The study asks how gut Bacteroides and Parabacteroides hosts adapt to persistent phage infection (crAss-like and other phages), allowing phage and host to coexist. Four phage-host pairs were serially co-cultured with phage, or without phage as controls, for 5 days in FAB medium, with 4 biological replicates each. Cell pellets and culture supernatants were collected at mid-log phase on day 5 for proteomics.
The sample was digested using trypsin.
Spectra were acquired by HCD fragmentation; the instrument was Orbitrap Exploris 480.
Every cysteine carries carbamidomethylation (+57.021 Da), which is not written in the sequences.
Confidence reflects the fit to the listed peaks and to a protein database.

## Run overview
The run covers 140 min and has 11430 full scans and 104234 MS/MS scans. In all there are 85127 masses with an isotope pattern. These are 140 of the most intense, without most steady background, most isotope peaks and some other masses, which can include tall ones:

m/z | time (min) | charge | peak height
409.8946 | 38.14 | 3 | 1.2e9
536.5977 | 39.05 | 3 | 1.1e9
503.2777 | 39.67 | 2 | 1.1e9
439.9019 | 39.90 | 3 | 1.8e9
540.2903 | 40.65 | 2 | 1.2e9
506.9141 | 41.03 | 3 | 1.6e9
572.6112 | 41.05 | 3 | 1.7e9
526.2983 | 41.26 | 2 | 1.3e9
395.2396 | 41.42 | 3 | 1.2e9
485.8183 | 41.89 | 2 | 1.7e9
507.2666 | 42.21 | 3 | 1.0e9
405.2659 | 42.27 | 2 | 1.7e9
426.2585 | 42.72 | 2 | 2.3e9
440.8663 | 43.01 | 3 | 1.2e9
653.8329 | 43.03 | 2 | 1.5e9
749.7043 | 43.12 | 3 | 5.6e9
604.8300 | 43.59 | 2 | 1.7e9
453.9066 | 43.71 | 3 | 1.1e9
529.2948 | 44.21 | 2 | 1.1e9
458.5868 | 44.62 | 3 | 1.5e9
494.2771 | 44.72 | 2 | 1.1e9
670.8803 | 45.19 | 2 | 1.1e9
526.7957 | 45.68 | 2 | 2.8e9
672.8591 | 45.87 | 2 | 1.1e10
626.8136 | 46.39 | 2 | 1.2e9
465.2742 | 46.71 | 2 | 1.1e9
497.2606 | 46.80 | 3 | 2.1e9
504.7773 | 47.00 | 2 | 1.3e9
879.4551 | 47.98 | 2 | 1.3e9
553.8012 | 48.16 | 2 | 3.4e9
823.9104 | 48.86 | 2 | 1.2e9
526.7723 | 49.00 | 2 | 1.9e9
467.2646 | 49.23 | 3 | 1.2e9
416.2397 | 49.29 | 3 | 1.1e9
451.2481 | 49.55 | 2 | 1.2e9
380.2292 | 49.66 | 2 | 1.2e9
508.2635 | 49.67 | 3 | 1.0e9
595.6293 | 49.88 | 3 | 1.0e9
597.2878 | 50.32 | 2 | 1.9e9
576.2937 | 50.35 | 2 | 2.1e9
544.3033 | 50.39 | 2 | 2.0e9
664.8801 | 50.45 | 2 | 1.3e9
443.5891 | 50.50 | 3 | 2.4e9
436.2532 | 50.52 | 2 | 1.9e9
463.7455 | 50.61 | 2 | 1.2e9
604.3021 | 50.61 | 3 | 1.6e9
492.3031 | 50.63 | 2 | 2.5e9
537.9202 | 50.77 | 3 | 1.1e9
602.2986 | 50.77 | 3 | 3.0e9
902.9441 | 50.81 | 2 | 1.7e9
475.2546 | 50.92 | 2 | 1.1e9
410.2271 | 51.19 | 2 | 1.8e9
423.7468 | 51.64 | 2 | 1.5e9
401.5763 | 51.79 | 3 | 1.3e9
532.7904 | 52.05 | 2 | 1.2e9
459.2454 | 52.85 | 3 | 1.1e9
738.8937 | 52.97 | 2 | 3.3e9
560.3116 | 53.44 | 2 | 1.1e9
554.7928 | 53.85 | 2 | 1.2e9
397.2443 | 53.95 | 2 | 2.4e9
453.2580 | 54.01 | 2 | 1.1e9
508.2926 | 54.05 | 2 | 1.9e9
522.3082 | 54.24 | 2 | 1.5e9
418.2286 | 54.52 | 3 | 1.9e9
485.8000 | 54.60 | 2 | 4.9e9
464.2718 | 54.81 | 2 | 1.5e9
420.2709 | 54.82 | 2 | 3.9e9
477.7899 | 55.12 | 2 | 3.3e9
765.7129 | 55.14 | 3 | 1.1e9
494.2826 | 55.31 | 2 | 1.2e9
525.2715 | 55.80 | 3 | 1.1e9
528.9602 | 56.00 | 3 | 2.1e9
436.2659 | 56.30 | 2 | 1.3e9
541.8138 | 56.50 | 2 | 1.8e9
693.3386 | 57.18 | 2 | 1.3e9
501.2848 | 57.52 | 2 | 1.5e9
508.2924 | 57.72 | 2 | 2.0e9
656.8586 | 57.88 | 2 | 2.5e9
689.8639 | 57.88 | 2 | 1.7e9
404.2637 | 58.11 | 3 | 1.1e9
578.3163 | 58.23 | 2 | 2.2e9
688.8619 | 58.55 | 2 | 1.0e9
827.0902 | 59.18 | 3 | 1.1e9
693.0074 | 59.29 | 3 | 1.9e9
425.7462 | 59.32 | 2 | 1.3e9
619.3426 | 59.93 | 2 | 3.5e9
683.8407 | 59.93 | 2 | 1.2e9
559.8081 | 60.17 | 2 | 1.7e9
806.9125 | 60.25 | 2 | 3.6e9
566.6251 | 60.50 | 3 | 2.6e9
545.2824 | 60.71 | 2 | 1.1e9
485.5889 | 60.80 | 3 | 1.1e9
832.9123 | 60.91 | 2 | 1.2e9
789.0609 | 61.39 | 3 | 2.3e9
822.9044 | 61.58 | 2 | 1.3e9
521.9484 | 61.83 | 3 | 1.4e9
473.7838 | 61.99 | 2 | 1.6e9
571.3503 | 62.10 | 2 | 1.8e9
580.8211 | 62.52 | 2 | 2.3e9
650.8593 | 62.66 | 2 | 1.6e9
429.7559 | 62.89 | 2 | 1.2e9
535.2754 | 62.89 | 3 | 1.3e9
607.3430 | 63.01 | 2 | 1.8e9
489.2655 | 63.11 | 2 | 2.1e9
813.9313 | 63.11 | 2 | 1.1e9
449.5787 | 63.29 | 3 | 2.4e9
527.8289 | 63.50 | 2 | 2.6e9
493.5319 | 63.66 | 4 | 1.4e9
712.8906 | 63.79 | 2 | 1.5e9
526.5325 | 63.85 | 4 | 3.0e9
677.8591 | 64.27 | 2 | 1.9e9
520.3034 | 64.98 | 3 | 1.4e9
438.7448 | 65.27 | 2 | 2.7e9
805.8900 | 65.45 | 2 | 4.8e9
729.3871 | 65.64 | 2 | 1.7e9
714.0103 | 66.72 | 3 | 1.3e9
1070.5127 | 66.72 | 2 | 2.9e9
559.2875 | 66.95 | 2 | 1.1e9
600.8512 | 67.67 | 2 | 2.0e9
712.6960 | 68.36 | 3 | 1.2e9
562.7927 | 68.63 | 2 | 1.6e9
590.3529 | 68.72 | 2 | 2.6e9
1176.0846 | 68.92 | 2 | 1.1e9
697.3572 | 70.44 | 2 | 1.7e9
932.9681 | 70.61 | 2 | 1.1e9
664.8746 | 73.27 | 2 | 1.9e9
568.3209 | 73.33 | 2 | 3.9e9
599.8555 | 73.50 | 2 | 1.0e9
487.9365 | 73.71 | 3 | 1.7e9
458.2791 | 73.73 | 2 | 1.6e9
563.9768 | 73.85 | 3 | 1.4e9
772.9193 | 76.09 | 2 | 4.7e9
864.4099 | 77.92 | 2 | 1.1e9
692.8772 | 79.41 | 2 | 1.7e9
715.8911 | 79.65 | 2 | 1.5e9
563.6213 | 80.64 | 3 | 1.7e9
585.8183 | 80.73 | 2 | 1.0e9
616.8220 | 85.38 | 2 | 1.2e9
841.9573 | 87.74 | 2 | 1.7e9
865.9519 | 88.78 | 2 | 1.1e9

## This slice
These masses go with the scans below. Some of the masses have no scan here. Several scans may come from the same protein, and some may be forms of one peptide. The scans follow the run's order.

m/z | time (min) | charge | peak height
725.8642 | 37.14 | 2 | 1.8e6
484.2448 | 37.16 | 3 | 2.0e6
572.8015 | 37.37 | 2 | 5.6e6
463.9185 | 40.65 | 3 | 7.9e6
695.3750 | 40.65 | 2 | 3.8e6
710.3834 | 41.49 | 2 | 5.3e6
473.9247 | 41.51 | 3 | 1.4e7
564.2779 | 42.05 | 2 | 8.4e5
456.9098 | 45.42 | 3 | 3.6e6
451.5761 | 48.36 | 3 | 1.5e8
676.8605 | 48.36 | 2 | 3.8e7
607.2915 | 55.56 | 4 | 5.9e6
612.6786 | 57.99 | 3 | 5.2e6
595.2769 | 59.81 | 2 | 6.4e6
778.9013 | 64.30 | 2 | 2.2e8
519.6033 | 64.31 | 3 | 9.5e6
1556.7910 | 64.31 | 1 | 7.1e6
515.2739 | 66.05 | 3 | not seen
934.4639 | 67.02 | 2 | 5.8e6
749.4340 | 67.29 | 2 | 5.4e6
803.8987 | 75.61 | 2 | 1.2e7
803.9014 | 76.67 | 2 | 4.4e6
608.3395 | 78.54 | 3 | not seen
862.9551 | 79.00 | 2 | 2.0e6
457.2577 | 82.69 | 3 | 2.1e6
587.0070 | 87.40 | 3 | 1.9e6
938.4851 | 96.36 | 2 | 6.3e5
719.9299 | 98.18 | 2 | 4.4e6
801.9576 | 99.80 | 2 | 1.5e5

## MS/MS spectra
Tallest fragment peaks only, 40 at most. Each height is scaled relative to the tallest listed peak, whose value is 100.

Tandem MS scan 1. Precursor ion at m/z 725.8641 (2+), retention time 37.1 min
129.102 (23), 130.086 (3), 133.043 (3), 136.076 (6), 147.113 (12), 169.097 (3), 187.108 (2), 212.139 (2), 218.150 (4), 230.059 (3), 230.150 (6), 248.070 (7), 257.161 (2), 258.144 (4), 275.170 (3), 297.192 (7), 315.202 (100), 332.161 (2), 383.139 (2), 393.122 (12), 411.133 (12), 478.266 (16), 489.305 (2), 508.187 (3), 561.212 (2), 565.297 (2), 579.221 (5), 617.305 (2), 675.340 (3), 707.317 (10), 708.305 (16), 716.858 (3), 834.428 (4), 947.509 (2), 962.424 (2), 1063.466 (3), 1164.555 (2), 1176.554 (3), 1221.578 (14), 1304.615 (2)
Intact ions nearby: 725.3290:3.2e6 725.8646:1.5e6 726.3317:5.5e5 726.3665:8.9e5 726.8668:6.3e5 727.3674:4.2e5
Fragment ions: {"y1": 147.113, "y2": 275.170, "y4": 489.305, "y7": 834.428, "y8": 947.509, "y10": 1164.555, "y11": 1221.578, "y12(2+)": 675.340, "b2": 230.150, "b6": 617.305, "b9": 962.424, "b10": 1063.466, "b11": 1176.554, "b12": 1304.615, "y1-18": 129.102, "y1-17": 130.086, "y2-18": 257.161, "y2-17": 258.144, "b2-18": 212.139, "p-18(2+)": 716.858, "imm C(cam)": 133.043}
Candidates:
* TKGGCLSEETIQK 99%
From: DUF3440 domain-containing protein (EAJ06_23060, A0A4Q5GZQ3, Bacteroides intestinalis)

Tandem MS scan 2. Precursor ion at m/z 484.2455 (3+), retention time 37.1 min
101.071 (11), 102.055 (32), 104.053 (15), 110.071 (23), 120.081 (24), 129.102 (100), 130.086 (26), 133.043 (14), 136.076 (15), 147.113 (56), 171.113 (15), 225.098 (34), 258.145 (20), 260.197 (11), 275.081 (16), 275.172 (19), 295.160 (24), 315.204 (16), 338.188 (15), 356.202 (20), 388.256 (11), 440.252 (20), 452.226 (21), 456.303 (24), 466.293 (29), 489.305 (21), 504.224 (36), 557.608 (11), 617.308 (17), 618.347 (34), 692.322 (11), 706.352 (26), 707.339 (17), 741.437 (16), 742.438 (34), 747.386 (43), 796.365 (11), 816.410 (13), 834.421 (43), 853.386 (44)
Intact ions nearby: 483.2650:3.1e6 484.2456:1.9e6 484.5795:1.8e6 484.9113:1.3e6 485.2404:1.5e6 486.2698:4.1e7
The same neutral mass as scan 1, at another charge and at about the same time. Recurring here: scan 1's b6, y1, y2, y4 and y7.
Fragment ions: {"y1": 147.113, "y2": 275.172, "y3": 388.256, "y4": 489.305, "y5": 618.347, "y6": 747.386, "y7": 834.421, "b5": 504.224, "b6": 617.308, "y1-18": 129.102, "y1-17": 130.086, "y2-17": 258.145, "y7-18": 816.410, "int. GGC": 275.081, "imm Q": 101.071, "imm E": 102.055, "imm C(cam)": 133.043}
Candidates:
* TKGGCLSEETIQK 99%
From: DUF3440 domain-containing protein (EAJ06_23060, A0A4Q5GZQ3, Bacteroides intestinalis)

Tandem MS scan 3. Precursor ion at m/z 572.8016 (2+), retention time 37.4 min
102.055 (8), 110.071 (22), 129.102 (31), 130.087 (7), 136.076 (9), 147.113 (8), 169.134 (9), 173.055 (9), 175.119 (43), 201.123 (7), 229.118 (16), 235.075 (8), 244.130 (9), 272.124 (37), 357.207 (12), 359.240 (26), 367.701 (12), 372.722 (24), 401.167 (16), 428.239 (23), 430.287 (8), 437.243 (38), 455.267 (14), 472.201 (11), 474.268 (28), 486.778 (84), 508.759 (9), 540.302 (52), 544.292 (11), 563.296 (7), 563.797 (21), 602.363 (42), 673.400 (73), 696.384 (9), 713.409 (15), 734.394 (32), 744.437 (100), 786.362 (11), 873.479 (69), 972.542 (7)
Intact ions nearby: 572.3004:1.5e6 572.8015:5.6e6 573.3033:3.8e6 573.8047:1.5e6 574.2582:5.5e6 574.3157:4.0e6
Fragment ions: {"y1": 175.119, "y3": 359.240, "y4": 474.268, "y5": 602.363, "y6": 673.400, "y7": 744.437, "y7(2+)": 372.722, "y8": 873.479, "y8(2+)": 437.243, "y9": 972.542, "y9(2+)": 486.778, "y10(2+)": 544.292, "b2": 173.055, "b3": 272.124, "b4": 401.167, "b5": 472.201, "b8": 786.362, "y8-18(2+)": 428.239, "a3": 244.130, "p-18(2+)": 563.797, "int. VE-28": 201.123, "int. VE": 229.118, "imm E": 102.055}
Candidates:
* GDVEAAKDIAR 99%
From: MotA/TolQ/ExbB proton channel family protein (DWZ95_17955, A0A415N1Z6, Bacteroides intestinalis)

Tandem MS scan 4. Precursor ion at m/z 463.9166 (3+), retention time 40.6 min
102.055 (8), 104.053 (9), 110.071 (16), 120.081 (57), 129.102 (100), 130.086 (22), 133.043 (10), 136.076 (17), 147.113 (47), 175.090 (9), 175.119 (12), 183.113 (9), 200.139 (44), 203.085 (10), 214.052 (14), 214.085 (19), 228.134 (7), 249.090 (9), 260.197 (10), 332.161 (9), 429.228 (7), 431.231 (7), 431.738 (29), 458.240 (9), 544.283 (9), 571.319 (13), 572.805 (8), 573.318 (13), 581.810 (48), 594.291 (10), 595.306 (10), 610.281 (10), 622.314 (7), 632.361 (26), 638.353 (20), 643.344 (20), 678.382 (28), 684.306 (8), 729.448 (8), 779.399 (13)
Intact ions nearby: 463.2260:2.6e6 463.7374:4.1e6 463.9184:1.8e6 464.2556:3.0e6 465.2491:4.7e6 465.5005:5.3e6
Fragment ions: {"y1": 147.113, "y2": 260.197, "y9(2+)": 581.810, "y10(2+)": 638.353, "b2": 228.134, "y1-18": 129.102, "y1-17": 130.086, "y9-18(2+)": 572.805, "a2": 200.139, "p-17(3+)": 458.240, "imm E": 102.055, "imm C(cam)": 133.043}
Candidates:
* NLCDEKKEILK 90%
From: ATP phosphoribosyltransferase (hisG, A0A6N2SX52, Bacteroides intestinalis)

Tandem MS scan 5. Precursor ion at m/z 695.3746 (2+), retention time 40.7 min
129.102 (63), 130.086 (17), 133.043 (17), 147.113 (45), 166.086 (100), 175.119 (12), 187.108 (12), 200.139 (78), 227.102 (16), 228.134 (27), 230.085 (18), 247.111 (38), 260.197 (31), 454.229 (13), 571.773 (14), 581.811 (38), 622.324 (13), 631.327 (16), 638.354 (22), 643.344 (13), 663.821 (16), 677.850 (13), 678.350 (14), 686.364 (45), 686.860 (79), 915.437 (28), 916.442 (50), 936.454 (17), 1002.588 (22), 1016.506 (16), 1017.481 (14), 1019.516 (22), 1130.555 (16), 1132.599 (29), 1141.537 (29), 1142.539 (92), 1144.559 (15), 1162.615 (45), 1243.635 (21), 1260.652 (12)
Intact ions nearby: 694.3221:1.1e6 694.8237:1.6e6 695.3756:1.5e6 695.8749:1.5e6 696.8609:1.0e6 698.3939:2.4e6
The same neutral mass as scan 4, in a different charge state and at about the same time. Shared peaks include scan 4's b2, y1, y2, y9(2+) and y10(2+).
Fragment ions: {"y1": 147.113, "y2": 260.197, "y8": 1002.588, "y9": 1162.615, "y9(2+)": 581.811, "y10(2+)": 638.354, "b2": 228.134, "b8": 1017.481, "b9": 1130.555, "b10": 1243.635, "b10(2+)": 622.324, "y1-18": 129.102, "y1-17": 130.086, "a2": 200.139, "p-18(2+)": 686.364, "p-17(2+)": 686.860, "imm C(cam)": 133.043}
Candidates:
* NLCDEKKEILK 99%
From: ATP phosphoribosyltransferase (hisG, A0A6N2SX52, Bacteroides intestinalis)

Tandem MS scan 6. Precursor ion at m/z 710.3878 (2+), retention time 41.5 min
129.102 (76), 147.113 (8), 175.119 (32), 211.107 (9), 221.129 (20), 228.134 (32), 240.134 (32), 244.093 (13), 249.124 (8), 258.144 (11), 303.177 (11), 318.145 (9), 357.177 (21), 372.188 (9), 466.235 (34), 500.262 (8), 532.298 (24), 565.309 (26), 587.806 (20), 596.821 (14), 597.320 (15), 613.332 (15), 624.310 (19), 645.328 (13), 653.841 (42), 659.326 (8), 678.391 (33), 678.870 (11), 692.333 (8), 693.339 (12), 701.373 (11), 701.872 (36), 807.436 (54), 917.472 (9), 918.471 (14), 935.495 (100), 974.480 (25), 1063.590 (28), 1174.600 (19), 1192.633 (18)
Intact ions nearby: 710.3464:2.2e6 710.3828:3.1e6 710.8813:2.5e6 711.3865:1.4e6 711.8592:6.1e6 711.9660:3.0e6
Fragment ions: {"y1": 175.119, "y2": 303.177, "y4": 565.309, "y5": 678.391, "y6": 807.436, "y7": 935.495, "y8": 1063.590, "y8(2+)": 532.298, "y9": 1192.633, "y9(2+)": 596.821, "y10(2+)": 653.841, "b2": 228.134, "b3": 357.177, "b5": 613.332, "y7-17": 918.471, "y10-17(2+)": 645.328, "b2-17": 211.107, "p-18(2+)": 701.373, "p-17(2+)": 701.872, "int. EK-18": 240.134, "int. NE": 244.093, "int. EK": 258.144, "int. NEK": 372.188, "y9(2+) 13C": 597.320}
Candidates:
* INEKQELVYQR 90%
From: Beta-galactosidase (DW712_18925, A0A414L3H4, Bacteroides intestinalis)

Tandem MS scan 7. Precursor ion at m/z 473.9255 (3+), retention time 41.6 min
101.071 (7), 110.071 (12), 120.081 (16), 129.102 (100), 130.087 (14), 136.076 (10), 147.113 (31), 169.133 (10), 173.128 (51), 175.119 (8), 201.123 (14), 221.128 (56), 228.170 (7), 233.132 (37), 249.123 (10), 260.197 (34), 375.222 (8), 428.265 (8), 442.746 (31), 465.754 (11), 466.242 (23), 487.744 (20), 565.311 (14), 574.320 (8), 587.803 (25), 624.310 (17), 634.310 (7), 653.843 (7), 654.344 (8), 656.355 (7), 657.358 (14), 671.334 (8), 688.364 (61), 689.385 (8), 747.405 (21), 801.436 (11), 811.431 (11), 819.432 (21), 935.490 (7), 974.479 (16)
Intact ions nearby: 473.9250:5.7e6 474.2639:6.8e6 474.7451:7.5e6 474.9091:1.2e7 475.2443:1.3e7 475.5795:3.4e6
The same neutral mass as scan 6, in a different charge state and at about the same time. The peaks in common include that scan's y1, y4, y7 and y10(2+).
Fragment ions: {"y1": 175.119, "y3": 466.242, "y4": 565.311, "y7": 935.490, "y10(2+)": 653.843, "imm Q": 101.071, "imm Y": 136.076, "y10(2+) 13C": 654.344}
Candidates:
* INEKQELVYQR 90%
From: Beta-galactosidase (DW712_18925, A0A414L3H4, Bacteroides intestinalis)

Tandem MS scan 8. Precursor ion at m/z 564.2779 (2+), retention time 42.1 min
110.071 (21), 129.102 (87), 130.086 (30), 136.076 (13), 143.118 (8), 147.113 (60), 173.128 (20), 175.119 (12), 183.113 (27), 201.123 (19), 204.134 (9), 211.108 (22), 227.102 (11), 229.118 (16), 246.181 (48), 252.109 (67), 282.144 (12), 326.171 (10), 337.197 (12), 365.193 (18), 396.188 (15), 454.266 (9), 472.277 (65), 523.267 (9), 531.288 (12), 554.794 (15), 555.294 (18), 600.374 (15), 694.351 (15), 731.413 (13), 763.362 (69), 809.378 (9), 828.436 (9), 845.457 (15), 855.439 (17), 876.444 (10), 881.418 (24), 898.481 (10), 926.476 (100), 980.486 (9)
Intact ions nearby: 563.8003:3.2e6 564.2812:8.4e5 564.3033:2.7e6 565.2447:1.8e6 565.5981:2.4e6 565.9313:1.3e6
Fragment ions: {"y1": 147.113, "y2": 204.134, "y7": 763.362, "y8": 876.444, "b3": 252.109, "b4": 365.193, "y1-18": 129.102, "y1-17": 130.086, "a4": 337.197, "imm H": 110.071}
Candidates:
* GGHIPADFEGK 90%
From: Beta-galactosidase (DW712_18925, A0A414L3H4, Bacteroides intestinalis)

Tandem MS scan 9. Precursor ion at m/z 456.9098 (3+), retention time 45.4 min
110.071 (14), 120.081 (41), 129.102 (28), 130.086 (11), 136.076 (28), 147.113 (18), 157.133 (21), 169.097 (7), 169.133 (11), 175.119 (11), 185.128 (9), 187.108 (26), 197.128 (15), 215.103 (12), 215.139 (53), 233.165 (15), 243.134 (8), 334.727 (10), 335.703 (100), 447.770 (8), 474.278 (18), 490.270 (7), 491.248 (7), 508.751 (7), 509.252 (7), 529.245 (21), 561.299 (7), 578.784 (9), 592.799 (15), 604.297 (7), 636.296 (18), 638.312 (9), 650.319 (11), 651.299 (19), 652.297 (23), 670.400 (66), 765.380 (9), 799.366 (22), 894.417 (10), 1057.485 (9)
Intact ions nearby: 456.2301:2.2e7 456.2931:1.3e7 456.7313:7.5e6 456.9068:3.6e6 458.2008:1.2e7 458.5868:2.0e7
Fragment ions: {"y1": 147.113, "y8(2+)": 508.751, "y10(2+)": 592.799, "b2": 185.128, "b5": 490.270, "y1-18": 129.102, "y1-17": 130.086, "a2": 157.133, "imm H": 110.071, "imm F": 120.081, "y8(2+) 13C": 509.252}
Candidates:
* LAPAHFNQPM(ox)VK 90%
From: Nitroreductase family protein (HMPREF2531_05120, A0A139KNR4, Bacteroides intestinalis)

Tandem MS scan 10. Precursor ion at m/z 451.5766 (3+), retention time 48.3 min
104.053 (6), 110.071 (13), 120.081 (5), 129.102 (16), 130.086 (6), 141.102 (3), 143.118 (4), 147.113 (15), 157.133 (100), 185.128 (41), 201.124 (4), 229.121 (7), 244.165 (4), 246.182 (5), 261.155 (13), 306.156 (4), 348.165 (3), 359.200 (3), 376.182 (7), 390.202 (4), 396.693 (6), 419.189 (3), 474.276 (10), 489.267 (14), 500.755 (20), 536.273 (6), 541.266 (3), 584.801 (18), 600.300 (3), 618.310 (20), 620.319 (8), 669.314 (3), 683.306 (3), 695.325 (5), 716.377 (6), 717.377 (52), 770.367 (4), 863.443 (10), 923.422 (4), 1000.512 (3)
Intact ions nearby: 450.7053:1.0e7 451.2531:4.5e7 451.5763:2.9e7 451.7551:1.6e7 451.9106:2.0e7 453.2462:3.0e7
Compared with scan 9, the neutral mass is about 16.00 Da lighter. The peaks in common include scan 9's b2 and y1. Moved by the same mass, divided by the ion's charge: scan 9's y8(2+) to 500.755, y10(2+) to 584.801.
Fragment ions: {"y1": 147.113, "y2": 246.182, "y4": 474.276, "y6": 716.377, "y7": 863.443, "y8": 1000.512, "y8(2+)": 500.755, "y9(2+)": 536.273, "y10(2+)": 584.801, "y10(3+)": 390.202, "y11(2+)": 620.319, "b2": 185.128, "y1-18": 129.102, "y1-17": 130.086, "a2": 157.133, "int. PAH": 306.156, "int. PAHFNQ": 695.325, "imm M": 104.053, "imm H": 110.071, "imm F": 120.081}
Candidates:
* LAPAHFNQPMVK 99%
From: Nitroreductase family protein (HMPREF2531_05120, A0A139KNR4, Bacteroides intestinalis)

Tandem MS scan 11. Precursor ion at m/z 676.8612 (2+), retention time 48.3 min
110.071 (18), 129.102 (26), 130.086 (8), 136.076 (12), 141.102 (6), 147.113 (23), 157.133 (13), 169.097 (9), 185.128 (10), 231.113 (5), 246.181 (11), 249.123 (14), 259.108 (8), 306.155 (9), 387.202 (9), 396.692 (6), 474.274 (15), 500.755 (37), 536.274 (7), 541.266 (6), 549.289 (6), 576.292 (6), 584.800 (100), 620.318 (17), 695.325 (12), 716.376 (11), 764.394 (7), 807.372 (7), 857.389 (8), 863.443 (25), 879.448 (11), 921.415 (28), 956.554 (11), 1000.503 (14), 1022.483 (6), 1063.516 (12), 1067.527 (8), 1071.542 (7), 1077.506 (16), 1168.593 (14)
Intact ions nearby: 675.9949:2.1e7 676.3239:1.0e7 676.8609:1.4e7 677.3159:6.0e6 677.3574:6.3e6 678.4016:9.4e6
The same neutral mass as scan 10, in a different charge state and at about the same time. The peaks in common include that scan's y4, y6, y7, y8, y8(2+), y9(2+), y10(2+) and y11(2+).
Fragment ions: {"y1": 147.113, "y2": 246.181, "y4": 474.274, "y6": 716.376, "y7": 863.443, "y8": 1000.503, "y8(2+)": 500.755, "y9": 1071.542, "y9(2+)": 536.274, "y10": 1168.593, "y10(2+)": 584.800, "y11(2+)": 620.318, "b2": 185.128, "b8": 879.448, "y1-18": 129.102, "y1-17": 130.086, "y10-17(2+)": 576.292, "a2": 157.133, "int. AP-28": 141.102, "int. AP": 169.097, "int. PAH": 306.155, "int. PAHFNQ": 695.325, "imm H": 110.071}
Candidates:
* LAPAHFNQPMVK 99%
From: Nitroreductase family protein (HMPREF2531_05120, A0A139KNR4, Bacteroides intestinalis)

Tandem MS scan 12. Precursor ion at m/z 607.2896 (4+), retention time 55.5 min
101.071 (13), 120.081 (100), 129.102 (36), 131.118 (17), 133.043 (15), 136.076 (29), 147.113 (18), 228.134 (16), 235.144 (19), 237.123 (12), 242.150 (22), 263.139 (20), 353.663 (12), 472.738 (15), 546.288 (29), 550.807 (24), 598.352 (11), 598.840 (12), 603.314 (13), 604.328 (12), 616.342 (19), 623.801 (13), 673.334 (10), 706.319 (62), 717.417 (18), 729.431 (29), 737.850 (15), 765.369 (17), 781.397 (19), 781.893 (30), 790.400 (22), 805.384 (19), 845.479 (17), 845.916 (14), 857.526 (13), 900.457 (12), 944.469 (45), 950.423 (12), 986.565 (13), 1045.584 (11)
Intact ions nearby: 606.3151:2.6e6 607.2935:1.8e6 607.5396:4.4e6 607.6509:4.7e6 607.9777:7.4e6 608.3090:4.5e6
Fragment ions: none
Candidates: no reliable match

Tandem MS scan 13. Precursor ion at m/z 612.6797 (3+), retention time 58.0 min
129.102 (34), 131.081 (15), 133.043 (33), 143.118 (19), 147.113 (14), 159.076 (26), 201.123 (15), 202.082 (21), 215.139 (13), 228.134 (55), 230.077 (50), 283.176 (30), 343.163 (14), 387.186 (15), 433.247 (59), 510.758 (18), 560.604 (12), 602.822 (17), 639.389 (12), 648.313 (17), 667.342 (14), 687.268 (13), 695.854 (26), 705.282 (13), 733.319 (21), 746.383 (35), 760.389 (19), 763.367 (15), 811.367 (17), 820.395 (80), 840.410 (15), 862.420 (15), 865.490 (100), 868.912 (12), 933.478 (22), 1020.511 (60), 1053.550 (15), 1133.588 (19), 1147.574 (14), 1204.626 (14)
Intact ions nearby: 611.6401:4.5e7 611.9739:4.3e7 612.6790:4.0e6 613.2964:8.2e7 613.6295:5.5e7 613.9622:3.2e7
Fragment ions: {"y5": 639.389, "y9": 1053.550}
Candidates:
* LIEEGKIDTTPLITHR 40%
From: Alcohol dehydrogenase (DWW10_04035, A0A412YII7, Bacteroides intestinalis), if the peptide is right
Likely co-fragmented peptide: TGCDSLAISIGTSHGAYK, charge 3, m/z 613.30; its peaks: y1 147.113, b2 159.076, y8 820.395, y9 933.478, y10 1020.511, y11 1133.588, y12 1204.626

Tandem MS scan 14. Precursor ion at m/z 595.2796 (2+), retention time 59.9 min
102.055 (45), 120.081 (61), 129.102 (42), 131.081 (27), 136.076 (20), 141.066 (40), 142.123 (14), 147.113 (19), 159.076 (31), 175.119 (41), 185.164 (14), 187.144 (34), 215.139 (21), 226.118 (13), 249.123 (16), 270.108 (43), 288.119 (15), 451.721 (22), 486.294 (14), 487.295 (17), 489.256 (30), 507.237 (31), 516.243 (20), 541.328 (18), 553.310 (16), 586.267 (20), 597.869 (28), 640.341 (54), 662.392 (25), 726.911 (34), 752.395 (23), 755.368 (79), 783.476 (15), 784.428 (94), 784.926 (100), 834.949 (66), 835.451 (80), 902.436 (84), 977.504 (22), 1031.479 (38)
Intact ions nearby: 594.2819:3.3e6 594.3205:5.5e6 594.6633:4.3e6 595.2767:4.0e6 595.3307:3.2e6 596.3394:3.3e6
Fragment ions: {"y1": 147.113, "y7": 902.436, "y7(2+)": 451.721, "y8": 1031.479, "y8(2+)": 516.243, "b2": 159.076, "b3": 288.119, "y1-18": 129.102, "y8-18(2+)": 507.237, "b2-18": 141.066, "b3-18": 270.108, "a2": 131.081, "p-18(2+)": 586.267, "imm E": 102.055, "imm Y": 136.076}
Candidates:
* SAESEGYYRK 90%
From: Beta-galactosidase (DW712_18925, A0A414L3H4, Bacteroides intestinalis)

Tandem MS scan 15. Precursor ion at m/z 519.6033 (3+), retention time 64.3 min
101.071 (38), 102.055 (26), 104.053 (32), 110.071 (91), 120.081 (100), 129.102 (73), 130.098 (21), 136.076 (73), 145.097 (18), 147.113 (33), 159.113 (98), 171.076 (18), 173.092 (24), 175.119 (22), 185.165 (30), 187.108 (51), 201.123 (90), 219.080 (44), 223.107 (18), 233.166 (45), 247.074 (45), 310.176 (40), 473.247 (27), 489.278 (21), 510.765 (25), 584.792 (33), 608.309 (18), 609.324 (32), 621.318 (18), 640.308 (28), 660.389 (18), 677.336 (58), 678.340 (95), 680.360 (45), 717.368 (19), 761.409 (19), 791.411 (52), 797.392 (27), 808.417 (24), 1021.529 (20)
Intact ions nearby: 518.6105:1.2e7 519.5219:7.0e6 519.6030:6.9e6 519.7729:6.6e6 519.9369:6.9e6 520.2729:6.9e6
Fragment ions: {"y1": 147.113, "y5": 609.324, "y6": 680.360, "y7": 808.417, "y10": 1021.529, "b2": 187.108, "y1-18": 129.102, "y13-17(2+)": 677.336, "a2": 159.113, "imm Q": 101.071, "imm E": 102.055, "imm Y": 136.076}
Candidates:
* SVVSYGGVQAGYLEK 90%
From: MotA/TolQ/ExbB proton channel family protein (DWZ95_17955, A0A415N1Z6, Bacteroides intestinalis)

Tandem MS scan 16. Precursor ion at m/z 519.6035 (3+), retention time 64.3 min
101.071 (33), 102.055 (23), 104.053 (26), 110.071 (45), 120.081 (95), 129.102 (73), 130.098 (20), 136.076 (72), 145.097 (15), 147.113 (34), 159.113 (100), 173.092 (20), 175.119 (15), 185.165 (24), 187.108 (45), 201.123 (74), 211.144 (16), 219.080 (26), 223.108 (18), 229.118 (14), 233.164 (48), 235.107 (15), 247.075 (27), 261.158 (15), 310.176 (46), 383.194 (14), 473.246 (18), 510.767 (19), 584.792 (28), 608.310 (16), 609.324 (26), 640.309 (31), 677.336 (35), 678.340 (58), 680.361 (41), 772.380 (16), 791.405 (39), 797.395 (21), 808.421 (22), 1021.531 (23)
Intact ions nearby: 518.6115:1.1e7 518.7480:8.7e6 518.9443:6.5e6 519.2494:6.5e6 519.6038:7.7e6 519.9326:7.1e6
The same precursor as scan 15 and at about the same time. The peaks in common include that scan's b2, y1, y5, y6, y7 and y10.
Fragment ions: {"y1": 147.113, "y5": 609.324, "y6": 680.361, "y7": 808.421, "y10": 1021.531, "b2": 187.108, "y1-18": 129.102, "y13-17(2+)": 677.336, "a2": 159.113, "imm Q": 101.071, "imm E": 102.055, "imm Y": 136.076}
Candidates:
* SVVSYGGVQAGYLEK 90%
From: MotA/TolQ/ExbB proton channel family protein (DWZ95_17955, A0A415N1Z6, Bacteroides intestinalis)

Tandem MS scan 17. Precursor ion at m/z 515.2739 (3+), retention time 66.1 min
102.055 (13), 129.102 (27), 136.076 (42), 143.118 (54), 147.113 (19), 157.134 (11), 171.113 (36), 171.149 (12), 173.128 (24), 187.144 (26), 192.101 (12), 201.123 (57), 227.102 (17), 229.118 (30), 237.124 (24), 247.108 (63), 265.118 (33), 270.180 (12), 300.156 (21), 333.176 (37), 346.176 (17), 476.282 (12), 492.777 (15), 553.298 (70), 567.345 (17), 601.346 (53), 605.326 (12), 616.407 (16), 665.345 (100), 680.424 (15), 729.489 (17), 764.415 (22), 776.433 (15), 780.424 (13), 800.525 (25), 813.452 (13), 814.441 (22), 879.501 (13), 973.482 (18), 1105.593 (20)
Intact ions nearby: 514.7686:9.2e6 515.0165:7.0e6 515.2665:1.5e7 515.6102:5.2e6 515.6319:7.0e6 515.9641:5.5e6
Fragment ions: {"y1": 147.113, "y7": 813.452, "y8": 973.482, "b2": 201.123, "y1-18": 129.102, "a2": 173.128}
Candidates:
* VTLGSICTSDLHIK 90%
From: Alcohol dehydrogenase (DWW10_04035, A0A412YII7, Bacteroides intestinalis)
Likely co-fragmented peptide: DLALLIDKK, charge 2, m/z 514.82; its peaks: b2 229.118, b3 300.156, y5 616.407, y6 729.489, y7 800.525

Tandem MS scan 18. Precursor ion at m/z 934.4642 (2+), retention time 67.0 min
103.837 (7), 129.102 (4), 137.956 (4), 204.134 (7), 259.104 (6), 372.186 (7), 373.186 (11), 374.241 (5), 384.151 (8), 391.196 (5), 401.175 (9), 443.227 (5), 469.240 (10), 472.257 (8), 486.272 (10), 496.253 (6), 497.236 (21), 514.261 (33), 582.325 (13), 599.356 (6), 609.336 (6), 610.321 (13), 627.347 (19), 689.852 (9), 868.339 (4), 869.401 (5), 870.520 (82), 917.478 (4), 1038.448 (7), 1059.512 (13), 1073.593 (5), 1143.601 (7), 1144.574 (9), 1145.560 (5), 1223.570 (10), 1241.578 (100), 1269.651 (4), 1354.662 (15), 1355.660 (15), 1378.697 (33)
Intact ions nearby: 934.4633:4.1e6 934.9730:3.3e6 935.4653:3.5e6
Fragment ions: none
Candidates: not identified

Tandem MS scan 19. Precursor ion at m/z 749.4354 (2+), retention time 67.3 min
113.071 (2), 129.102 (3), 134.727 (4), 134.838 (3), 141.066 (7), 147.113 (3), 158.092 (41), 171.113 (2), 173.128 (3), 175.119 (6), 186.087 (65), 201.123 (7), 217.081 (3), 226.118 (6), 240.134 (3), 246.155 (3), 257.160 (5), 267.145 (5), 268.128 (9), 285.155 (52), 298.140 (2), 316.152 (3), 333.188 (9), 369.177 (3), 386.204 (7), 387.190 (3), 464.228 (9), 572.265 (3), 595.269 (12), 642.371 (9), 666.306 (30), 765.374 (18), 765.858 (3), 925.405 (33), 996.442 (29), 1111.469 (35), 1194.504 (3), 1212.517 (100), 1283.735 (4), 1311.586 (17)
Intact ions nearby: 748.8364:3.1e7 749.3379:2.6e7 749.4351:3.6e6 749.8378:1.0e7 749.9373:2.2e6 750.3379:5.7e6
Fragment ions: none
Candidates: no confident match

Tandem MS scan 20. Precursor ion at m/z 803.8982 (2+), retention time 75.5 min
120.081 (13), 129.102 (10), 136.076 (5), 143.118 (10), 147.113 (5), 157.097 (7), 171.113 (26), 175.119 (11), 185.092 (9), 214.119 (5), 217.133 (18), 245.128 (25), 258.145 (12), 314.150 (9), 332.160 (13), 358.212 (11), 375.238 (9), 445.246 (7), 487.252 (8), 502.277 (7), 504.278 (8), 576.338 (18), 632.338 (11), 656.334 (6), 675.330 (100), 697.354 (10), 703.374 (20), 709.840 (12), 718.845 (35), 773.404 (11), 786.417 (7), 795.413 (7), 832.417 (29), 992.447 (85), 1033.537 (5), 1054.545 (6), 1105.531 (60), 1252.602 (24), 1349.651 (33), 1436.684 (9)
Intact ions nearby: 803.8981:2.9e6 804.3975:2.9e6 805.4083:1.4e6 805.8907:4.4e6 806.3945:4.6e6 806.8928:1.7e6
Fragment ions: {"y1": 175.119, "y3": 375.238, "y4": 504.278, "y5": 632.338, "y6": 703.374, "y7": 832.417, "y8": 992.447, "y9": 1105.531, "y10": 1252.602, "y11": 1349.651, "y11(2+)": 675.330, "y12": 1436.684, "y12(2+)": 718.845, "b2": 171.113, "b3": 258.145, "y3-17": 358.212, "y4-17": 487.252, "y12-18(2+)": 709.840, "a2": 143.118, "int. SP-28": 157.097, "int. SP": 185.092, "int. PF-28": 217.133, "int. PF": 245.128, "int. SPF-18": 314.150, "int. SPF": 332.160, "int. SPFL": 445.246, "imm F": 120.081}
Candidates:
* VASPFLCEAQESLR 99%
From: DUF3440 domain-containing protein (EAJ06_23060, A0A4Q5GZQ3, Bacteroides intestinalis)

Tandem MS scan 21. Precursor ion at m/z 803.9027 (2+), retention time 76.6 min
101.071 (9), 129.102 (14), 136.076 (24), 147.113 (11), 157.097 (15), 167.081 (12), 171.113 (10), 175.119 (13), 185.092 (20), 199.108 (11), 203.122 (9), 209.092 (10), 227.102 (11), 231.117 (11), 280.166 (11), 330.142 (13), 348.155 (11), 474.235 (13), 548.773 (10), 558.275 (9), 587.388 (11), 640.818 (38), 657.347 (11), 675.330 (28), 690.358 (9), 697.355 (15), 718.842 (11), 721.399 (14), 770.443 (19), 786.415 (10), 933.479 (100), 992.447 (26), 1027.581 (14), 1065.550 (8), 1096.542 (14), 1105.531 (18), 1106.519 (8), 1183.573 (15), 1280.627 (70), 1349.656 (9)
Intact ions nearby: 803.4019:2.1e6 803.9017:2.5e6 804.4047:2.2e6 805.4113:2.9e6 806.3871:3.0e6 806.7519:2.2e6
Fragment ions: {"y1": 175.119, "y6": 721.399, "y8": 933.479, "y9": 1096.542, "y9(2+)": 548.773, "y10": 1183.573, "y11": 1280.627, "y11(2+)": 640.818, "y12(2+)": 690.358, "b2": 227.102, "b2-18": 209.092, "a2": 199.108, "int. PS-28": 157.097, "int. PS-18": 167.081, "int. PS": 185.092, "int. PSY-18": 330.142, "int. PSY": 348.155, "imm Y": 136.076}
Candidates:
* EPVPSYPDANFTIR with an M+1 precursor 90%
From: Dipeptidyl-peptidase (EAJ06_15495, A0A4V1YV67, Bacteroides intestinalis)

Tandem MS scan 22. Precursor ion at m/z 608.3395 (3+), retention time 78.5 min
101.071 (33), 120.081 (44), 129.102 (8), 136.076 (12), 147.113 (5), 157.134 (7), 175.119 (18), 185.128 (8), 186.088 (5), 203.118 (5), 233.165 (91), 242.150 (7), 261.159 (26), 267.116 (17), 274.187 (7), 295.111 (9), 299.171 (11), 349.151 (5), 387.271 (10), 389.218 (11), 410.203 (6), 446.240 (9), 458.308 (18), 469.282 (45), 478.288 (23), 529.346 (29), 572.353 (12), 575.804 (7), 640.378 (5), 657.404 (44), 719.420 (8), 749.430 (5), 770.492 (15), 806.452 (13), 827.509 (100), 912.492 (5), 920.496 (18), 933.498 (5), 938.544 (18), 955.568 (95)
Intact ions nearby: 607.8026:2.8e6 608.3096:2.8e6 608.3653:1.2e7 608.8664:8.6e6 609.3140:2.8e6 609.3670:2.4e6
Fragment ions: {"y1": 175.119, "y4": 458.308, "y6": 749.430, "y7": 912.492, "imm Q": 101.071, "imm Y": 136.076}
Candidates:
* NTRGPIASIYYQGLLR with an M+1 precursor 75%
From: MotA/TolQ/ExbB proton channel family protein (DWZ95_17955, A0A415N1Z6, Bacteroides intestinalis), if the peptide is right

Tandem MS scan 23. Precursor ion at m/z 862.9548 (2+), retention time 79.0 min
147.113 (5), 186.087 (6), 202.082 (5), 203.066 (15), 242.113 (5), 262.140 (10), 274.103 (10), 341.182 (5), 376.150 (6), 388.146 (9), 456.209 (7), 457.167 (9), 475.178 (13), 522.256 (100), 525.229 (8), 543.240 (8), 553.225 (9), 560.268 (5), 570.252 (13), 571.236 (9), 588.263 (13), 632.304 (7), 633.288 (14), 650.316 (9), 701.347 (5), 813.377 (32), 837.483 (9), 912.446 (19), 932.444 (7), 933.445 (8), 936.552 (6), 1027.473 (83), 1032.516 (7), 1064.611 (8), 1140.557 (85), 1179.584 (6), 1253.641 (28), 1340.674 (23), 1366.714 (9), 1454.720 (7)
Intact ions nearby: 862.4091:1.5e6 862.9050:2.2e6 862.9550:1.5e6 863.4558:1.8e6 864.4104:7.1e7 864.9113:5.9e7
Fragment ions: {"y7": 837.483, "y8": 936.552, "y9": 1064.611, "y12": 1366.714, "b3-18": 242.113, "b4-18": 341.182}
Candidates:
* ASTVGNMQVYSVIVTR 90%
From: Nitroreductase family protein (HMPREF2531_05120, A0A139KNR4, Bacteroides intestinalis)

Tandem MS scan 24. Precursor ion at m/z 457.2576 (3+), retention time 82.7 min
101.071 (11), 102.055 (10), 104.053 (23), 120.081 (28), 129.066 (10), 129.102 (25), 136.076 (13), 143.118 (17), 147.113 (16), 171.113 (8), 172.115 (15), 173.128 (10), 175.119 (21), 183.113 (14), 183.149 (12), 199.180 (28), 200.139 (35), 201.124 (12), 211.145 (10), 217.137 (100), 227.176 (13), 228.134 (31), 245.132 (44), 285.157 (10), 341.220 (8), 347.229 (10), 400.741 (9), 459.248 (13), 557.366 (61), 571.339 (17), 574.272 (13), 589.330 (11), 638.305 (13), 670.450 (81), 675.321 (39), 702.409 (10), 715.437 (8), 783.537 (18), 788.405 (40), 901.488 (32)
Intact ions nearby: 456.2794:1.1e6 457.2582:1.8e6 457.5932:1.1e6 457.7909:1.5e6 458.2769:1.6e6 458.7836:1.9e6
Fragment ions: {"y1": 175.119, "y3": 459.248, "y4": 574.272, "y5": 675.321, "y6": 788.405, "y7": 901.488, "b2": 129.066, "a2": 101.071, "int. GLN": 285.157, "int. LNI": 341.220, "imm F": 120.081}
Candidates:
* AGLNILLTDFHR 99%
From: Tetraacyldisaccharide 4'-kinase (lpxK, A0A6N2W494, Bacteroides intestinalis)
Likely co-fragmented peptide: MILPISIK, charge 2, m/z 457.79; its peaks: y1 147.113, b2 245.132, y3 347.229, y5 557.366, y6 670.450, y7 783.537

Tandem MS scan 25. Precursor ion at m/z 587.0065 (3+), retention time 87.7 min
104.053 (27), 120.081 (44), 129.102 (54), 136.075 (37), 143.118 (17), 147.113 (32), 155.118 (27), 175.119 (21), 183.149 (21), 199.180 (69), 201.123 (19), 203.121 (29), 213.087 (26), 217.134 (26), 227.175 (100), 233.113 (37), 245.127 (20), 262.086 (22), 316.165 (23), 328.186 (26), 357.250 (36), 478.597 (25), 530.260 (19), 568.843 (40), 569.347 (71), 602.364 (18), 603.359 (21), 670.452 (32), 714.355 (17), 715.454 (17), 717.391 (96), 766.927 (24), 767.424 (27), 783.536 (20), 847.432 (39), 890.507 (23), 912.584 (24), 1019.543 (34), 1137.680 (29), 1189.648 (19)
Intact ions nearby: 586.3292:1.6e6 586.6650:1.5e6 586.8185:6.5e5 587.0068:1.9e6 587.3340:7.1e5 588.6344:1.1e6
Fragment ions: {"y1": 175.119, "y6": 603.359, "y9": 890.507, "y10": 1019.543, "y12": 1189.648, "y14(2+)": 717.391, "y14(3+)": 478.597, "y15(2+)": 766.927, "b2": 227.175, "a2": 199.180, "int. PFA": 316.165, "imm F": 120.081, "y15(2+) 13C": 767.424}
Candidates:
* ILVPFAVESSLSGVGKR 90%
From: Beta-galactosidase (DW712_18925, A0A414L3H4, Bacteroides intestinalis)

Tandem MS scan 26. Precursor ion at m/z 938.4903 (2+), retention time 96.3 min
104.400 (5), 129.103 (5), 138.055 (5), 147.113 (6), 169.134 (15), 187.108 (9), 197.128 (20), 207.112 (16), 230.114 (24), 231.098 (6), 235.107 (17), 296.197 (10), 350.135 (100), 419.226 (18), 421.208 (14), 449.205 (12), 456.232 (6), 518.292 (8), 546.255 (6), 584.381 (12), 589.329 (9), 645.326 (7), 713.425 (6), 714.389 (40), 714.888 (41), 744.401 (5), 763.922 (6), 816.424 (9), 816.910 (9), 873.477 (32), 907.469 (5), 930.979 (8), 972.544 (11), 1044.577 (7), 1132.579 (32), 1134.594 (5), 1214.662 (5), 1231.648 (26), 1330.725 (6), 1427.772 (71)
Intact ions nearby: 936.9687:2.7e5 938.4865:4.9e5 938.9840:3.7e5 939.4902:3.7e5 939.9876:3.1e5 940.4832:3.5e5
Fragment ions: {"y1": 147.113, "y5": 419.226, "y6": 518.292, "y7": 589.329, "y10": 873.477, "y11": 972.544, "y12": 1132.579, "y13": 1231.648, "y14": 1330.725, "y15": 1427.772, "y15(2+)": 714.389, "y16(2+)": 763.922, "b2": 235.107, "b3": 350.135, "b4": 449.205, "b5": 546.255, "b6": 645.326, "b7": 744.401, "y1-18": 129.103, "y2-17": 187.108, "a2": 207.112, "a4": 421.208, "int. VP-28": 169.134, "int. VP": 197.128, "int. VPV": 296.197, "y15(2+) 13C": 714.888}
Candidates:
* SFDVPVVCVGNLAVGGTGK 90%
From: Tetraacyldisaccharide 4'-kinase (lpxK, A0A6N2W494, Bacteroides intestinalis)

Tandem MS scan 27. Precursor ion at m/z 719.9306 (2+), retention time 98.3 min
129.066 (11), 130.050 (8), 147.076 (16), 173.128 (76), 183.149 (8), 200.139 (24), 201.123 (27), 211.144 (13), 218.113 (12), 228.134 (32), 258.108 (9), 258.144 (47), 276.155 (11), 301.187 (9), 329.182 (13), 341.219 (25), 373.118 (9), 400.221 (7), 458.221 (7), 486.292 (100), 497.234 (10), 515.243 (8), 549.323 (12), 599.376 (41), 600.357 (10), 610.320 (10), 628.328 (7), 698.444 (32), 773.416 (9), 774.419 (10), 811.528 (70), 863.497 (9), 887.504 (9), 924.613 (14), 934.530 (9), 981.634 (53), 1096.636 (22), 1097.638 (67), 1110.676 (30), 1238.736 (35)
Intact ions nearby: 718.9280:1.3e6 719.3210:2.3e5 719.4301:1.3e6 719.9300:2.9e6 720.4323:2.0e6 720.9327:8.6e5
Fragment ions: {"y2": 276.155, "y4": 486.292, "y5": 599.376, "y6": 698.444, "y7": 811.528, "y8": 924.613, "y9": 981.634, "y10": 1110.676, "y12": 1238.736, "b2": 201.123, "b3": 258.144, "b4": 329.182, "b5": 458.221, "b6": 515.243, "b7": 628.328, "b6-18": 497.234, "b7-18": 610.320, "a2": 173.128, "a4": 301.187, "int. GA": 129.066, "int. LP-28": 183.149, "int. LP": 211.144, "int. GAE": 258.108}
Candidates:
* SLGAEGILVLPIEK 99%
From: ATP phosphoribosyltransferase (hisG, A0A6N2SX52, Bacteroides intestinalis)

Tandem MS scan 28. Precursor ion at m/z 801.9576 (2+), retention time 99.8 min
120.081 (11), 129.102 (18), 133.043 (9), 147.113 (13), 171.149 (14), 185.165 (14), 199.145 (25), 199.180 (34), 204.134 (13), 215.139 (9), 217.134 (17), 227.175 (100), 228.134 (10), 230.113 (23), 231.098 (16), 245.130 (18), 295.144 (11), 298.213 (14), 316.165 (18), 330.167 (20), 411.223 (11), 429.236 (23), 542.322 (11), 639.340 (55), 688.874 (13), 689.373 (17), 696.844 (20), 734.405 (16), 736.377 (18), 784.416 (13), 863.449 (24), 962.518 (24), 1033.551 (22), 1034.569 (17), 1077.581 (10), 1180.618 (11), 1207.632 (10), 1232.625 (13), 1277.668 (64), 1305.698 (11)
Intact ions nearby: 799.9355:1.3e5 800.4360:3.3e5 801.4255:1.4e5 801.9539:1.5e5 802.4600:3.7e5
Compared with scan 25, this peptide measures about 156.10 Da lighter. The peaks in common include that scan's b2. Moved by the same mass, divided by the ion's charge: scan 25's y9 to 734.405 (y8 here), y10 to 863.449 (y9 here), y12 to 1033.551 (y11 here), y14(2+) to 639.340 (y13(2+) here), y15(2+) to 688.874 (y14(2+) here).
Fragment ions: {"y1": 147.113, "y2": 204.134, "y8": 734.405, "y9": 863.449, "y10": 962.518, "y11": 1033.551, "y12": 1180.618, "y13": 1277.668, "y13(2+)": 639.340, "y14(2+)": 688.874, "b2": 227.175, "y1-18": 129.102, "a2": 199.180, "int. PF-28": 217.134, "int. PF": 245.130, "int. PFA": 316.165, "imm F": 120.081, "y14(2+) 13C": 689.373}
Candidates:
* ILVPFAVESSLSGVGK 99%
From: Beta-galactosidase (DW712_18925, A0A414L3H4, Bacteroides intestinalis)

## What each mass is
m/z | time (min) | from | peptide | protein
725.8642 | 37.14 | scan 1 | TKGGCLSEETIQK | DUF3440 domain-containing protein (A0A4Q5GZQ3)
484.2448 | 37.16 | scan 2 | TKGGCLSEETIQK | DUF3440 domain-containing protein (A0A4Q5GZQ3)
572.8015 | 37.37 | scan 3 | GDVEAAKDIAR | MotA/TolQ/ExbB proton channel family protein (A0A415N1Z6)
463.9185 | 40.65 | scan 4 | NLCDEKKEILK | hisG
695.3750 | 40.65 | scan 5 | NLCDEKKEILK | hisG
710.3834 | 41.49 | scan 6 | INEKQELVYQR | Beta-galactosidase (A0A414L3H4)
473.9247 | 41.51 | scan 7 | INEKQELVYQR | Beta-galactosidase (A0A414L3H4)
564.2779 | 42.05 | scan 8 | GGHIPADFEGK | Beta-galactosidase (A0A414L3H4)
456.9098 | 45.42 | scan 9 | LAPAHFNQPM(ox)VK | Nitroreductase family protein (A0A139KNR4)
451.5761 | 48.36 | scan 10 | LAPAHFNQPMVK | Nitroreductase family protein (A0A139KNR4)
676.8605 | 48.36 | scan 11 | LAPAHFNQPMVK | Nitroreductase family protein (A0A139KNR4)
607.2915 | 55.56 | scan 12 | unassigned | -
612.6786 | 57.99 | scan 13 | LIEEGKIDTTPLITHR (only a guess) | Alcohol dehydrogenase (A0A412YII7), if the peptide is right
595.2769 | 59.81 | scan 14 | SAESEGYYRK | Beta-galactosidase (A0A414L3H4)
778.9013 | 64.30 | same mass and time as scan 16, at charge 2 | SVVSYGGVQAGYLEK | MotA/TolQ/ExbB proton channel family protein (A0A415N1Z6)
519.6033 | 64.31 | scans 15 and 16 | SVVSYGGVQAGYLEK | MotA/TolQ/ExbB proton channel family protein (A0A415N1Z6)
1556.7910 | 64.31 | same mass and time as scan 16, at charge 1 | SVVSYGGVQAGYLEK | MotA/TolQ/ExbB proton channel family protein (A0A415N1Z6)
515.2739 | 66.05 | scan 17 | VTLGSICTSDLHIK | Alcohol dehydrogenase (A0A412YII7)
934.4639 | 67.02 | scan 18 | unassigned | -
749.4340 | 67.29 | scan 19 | unassigned | -
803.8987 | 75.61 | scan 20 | VASPFLCEAQESLR | DUF3440 domain-containing protein (A0A4Q5GZQ3)
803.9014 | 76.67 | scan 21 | EPVPSYPDANFTIR with an M+1 precursor | Dipeptidyl-peptidase (A0A4V1YV67)
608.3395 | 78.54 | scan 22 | NTRGPIASIYYQGLLR with an M+1 precursor (uncertain) | MotA/TolQ/ExbB proton channel family protein (A0A415N1Z6), if the peptide is right
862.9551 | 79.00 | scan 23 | ASTVGNMQVYSVIVTR | Nitroreductase family protein (A0A139KNR4)
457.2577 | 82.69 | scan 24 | AGLNILLTDFHR | lpxK
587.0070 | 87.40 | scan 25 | ILVPFAVESSLSGVGKR | Beta-galactosidase (A0A414L3H4)
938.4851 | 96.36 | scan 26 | SFDVPVVCVGNLAVGGTGK | lpxK
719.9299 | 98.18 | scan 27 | SLGAEGILVLPIEK | hisG
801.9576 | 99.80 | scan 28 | ILVPFAVESSLSGVGK | Beta-galactosidase (A0A414L3H4)

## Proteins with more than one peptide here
- Scans 1, 2 and 20: 2 peptides of DUF3440 domain-containing protein (EAJ06_23060, A0A4Q5GZQ3, Bacteroides intestinalis). These scans cover residues 245-258 and 335-347 of its 430 residues.
- Scans 3, 15 and 16: 2 peptides of MotA/TolQ/ExbB proton channel family protein (DWZ95_17955, A0A415N1Z6, Bacteroides intestinalis). These scans cover residues 115-125 and 152-166 of its 267 residues. Scan 22 may belong here too.
- Scans 4, 5 and 27: 2 peptides of ATP phosphoribosyltransferase (hisG, A0A6N2SX52, Bacteroides intestinalis). These scans cover residues 187-197 and 268-281 of its 284 residues.
- Scans 6, 7, 8, 14, 25 and 28: 5 peptides of Beta-galactosidase (DW712_18925, A0A414L3H4, Bacteroides intestinalis). These scans cover residues 71-109 and 417-426 of its 605 residues.
- Scans 9, 10, 11 and 23: 2 peptides of Nitroreductase family protein (HMPREF2531_05120, A0A139KNR4, Bacteroides intestinalis). These scans cover residues 33-48 and 56-67 of its 244 residues.
- Scans 24 and 26: 2 peptides of Tetraacyldisaccharide 4'-kinase (lpxK, A0A6N2W494, Bacteroides intestinalis). These scans cover residues 39-57 and 154-165 of its 367 residues.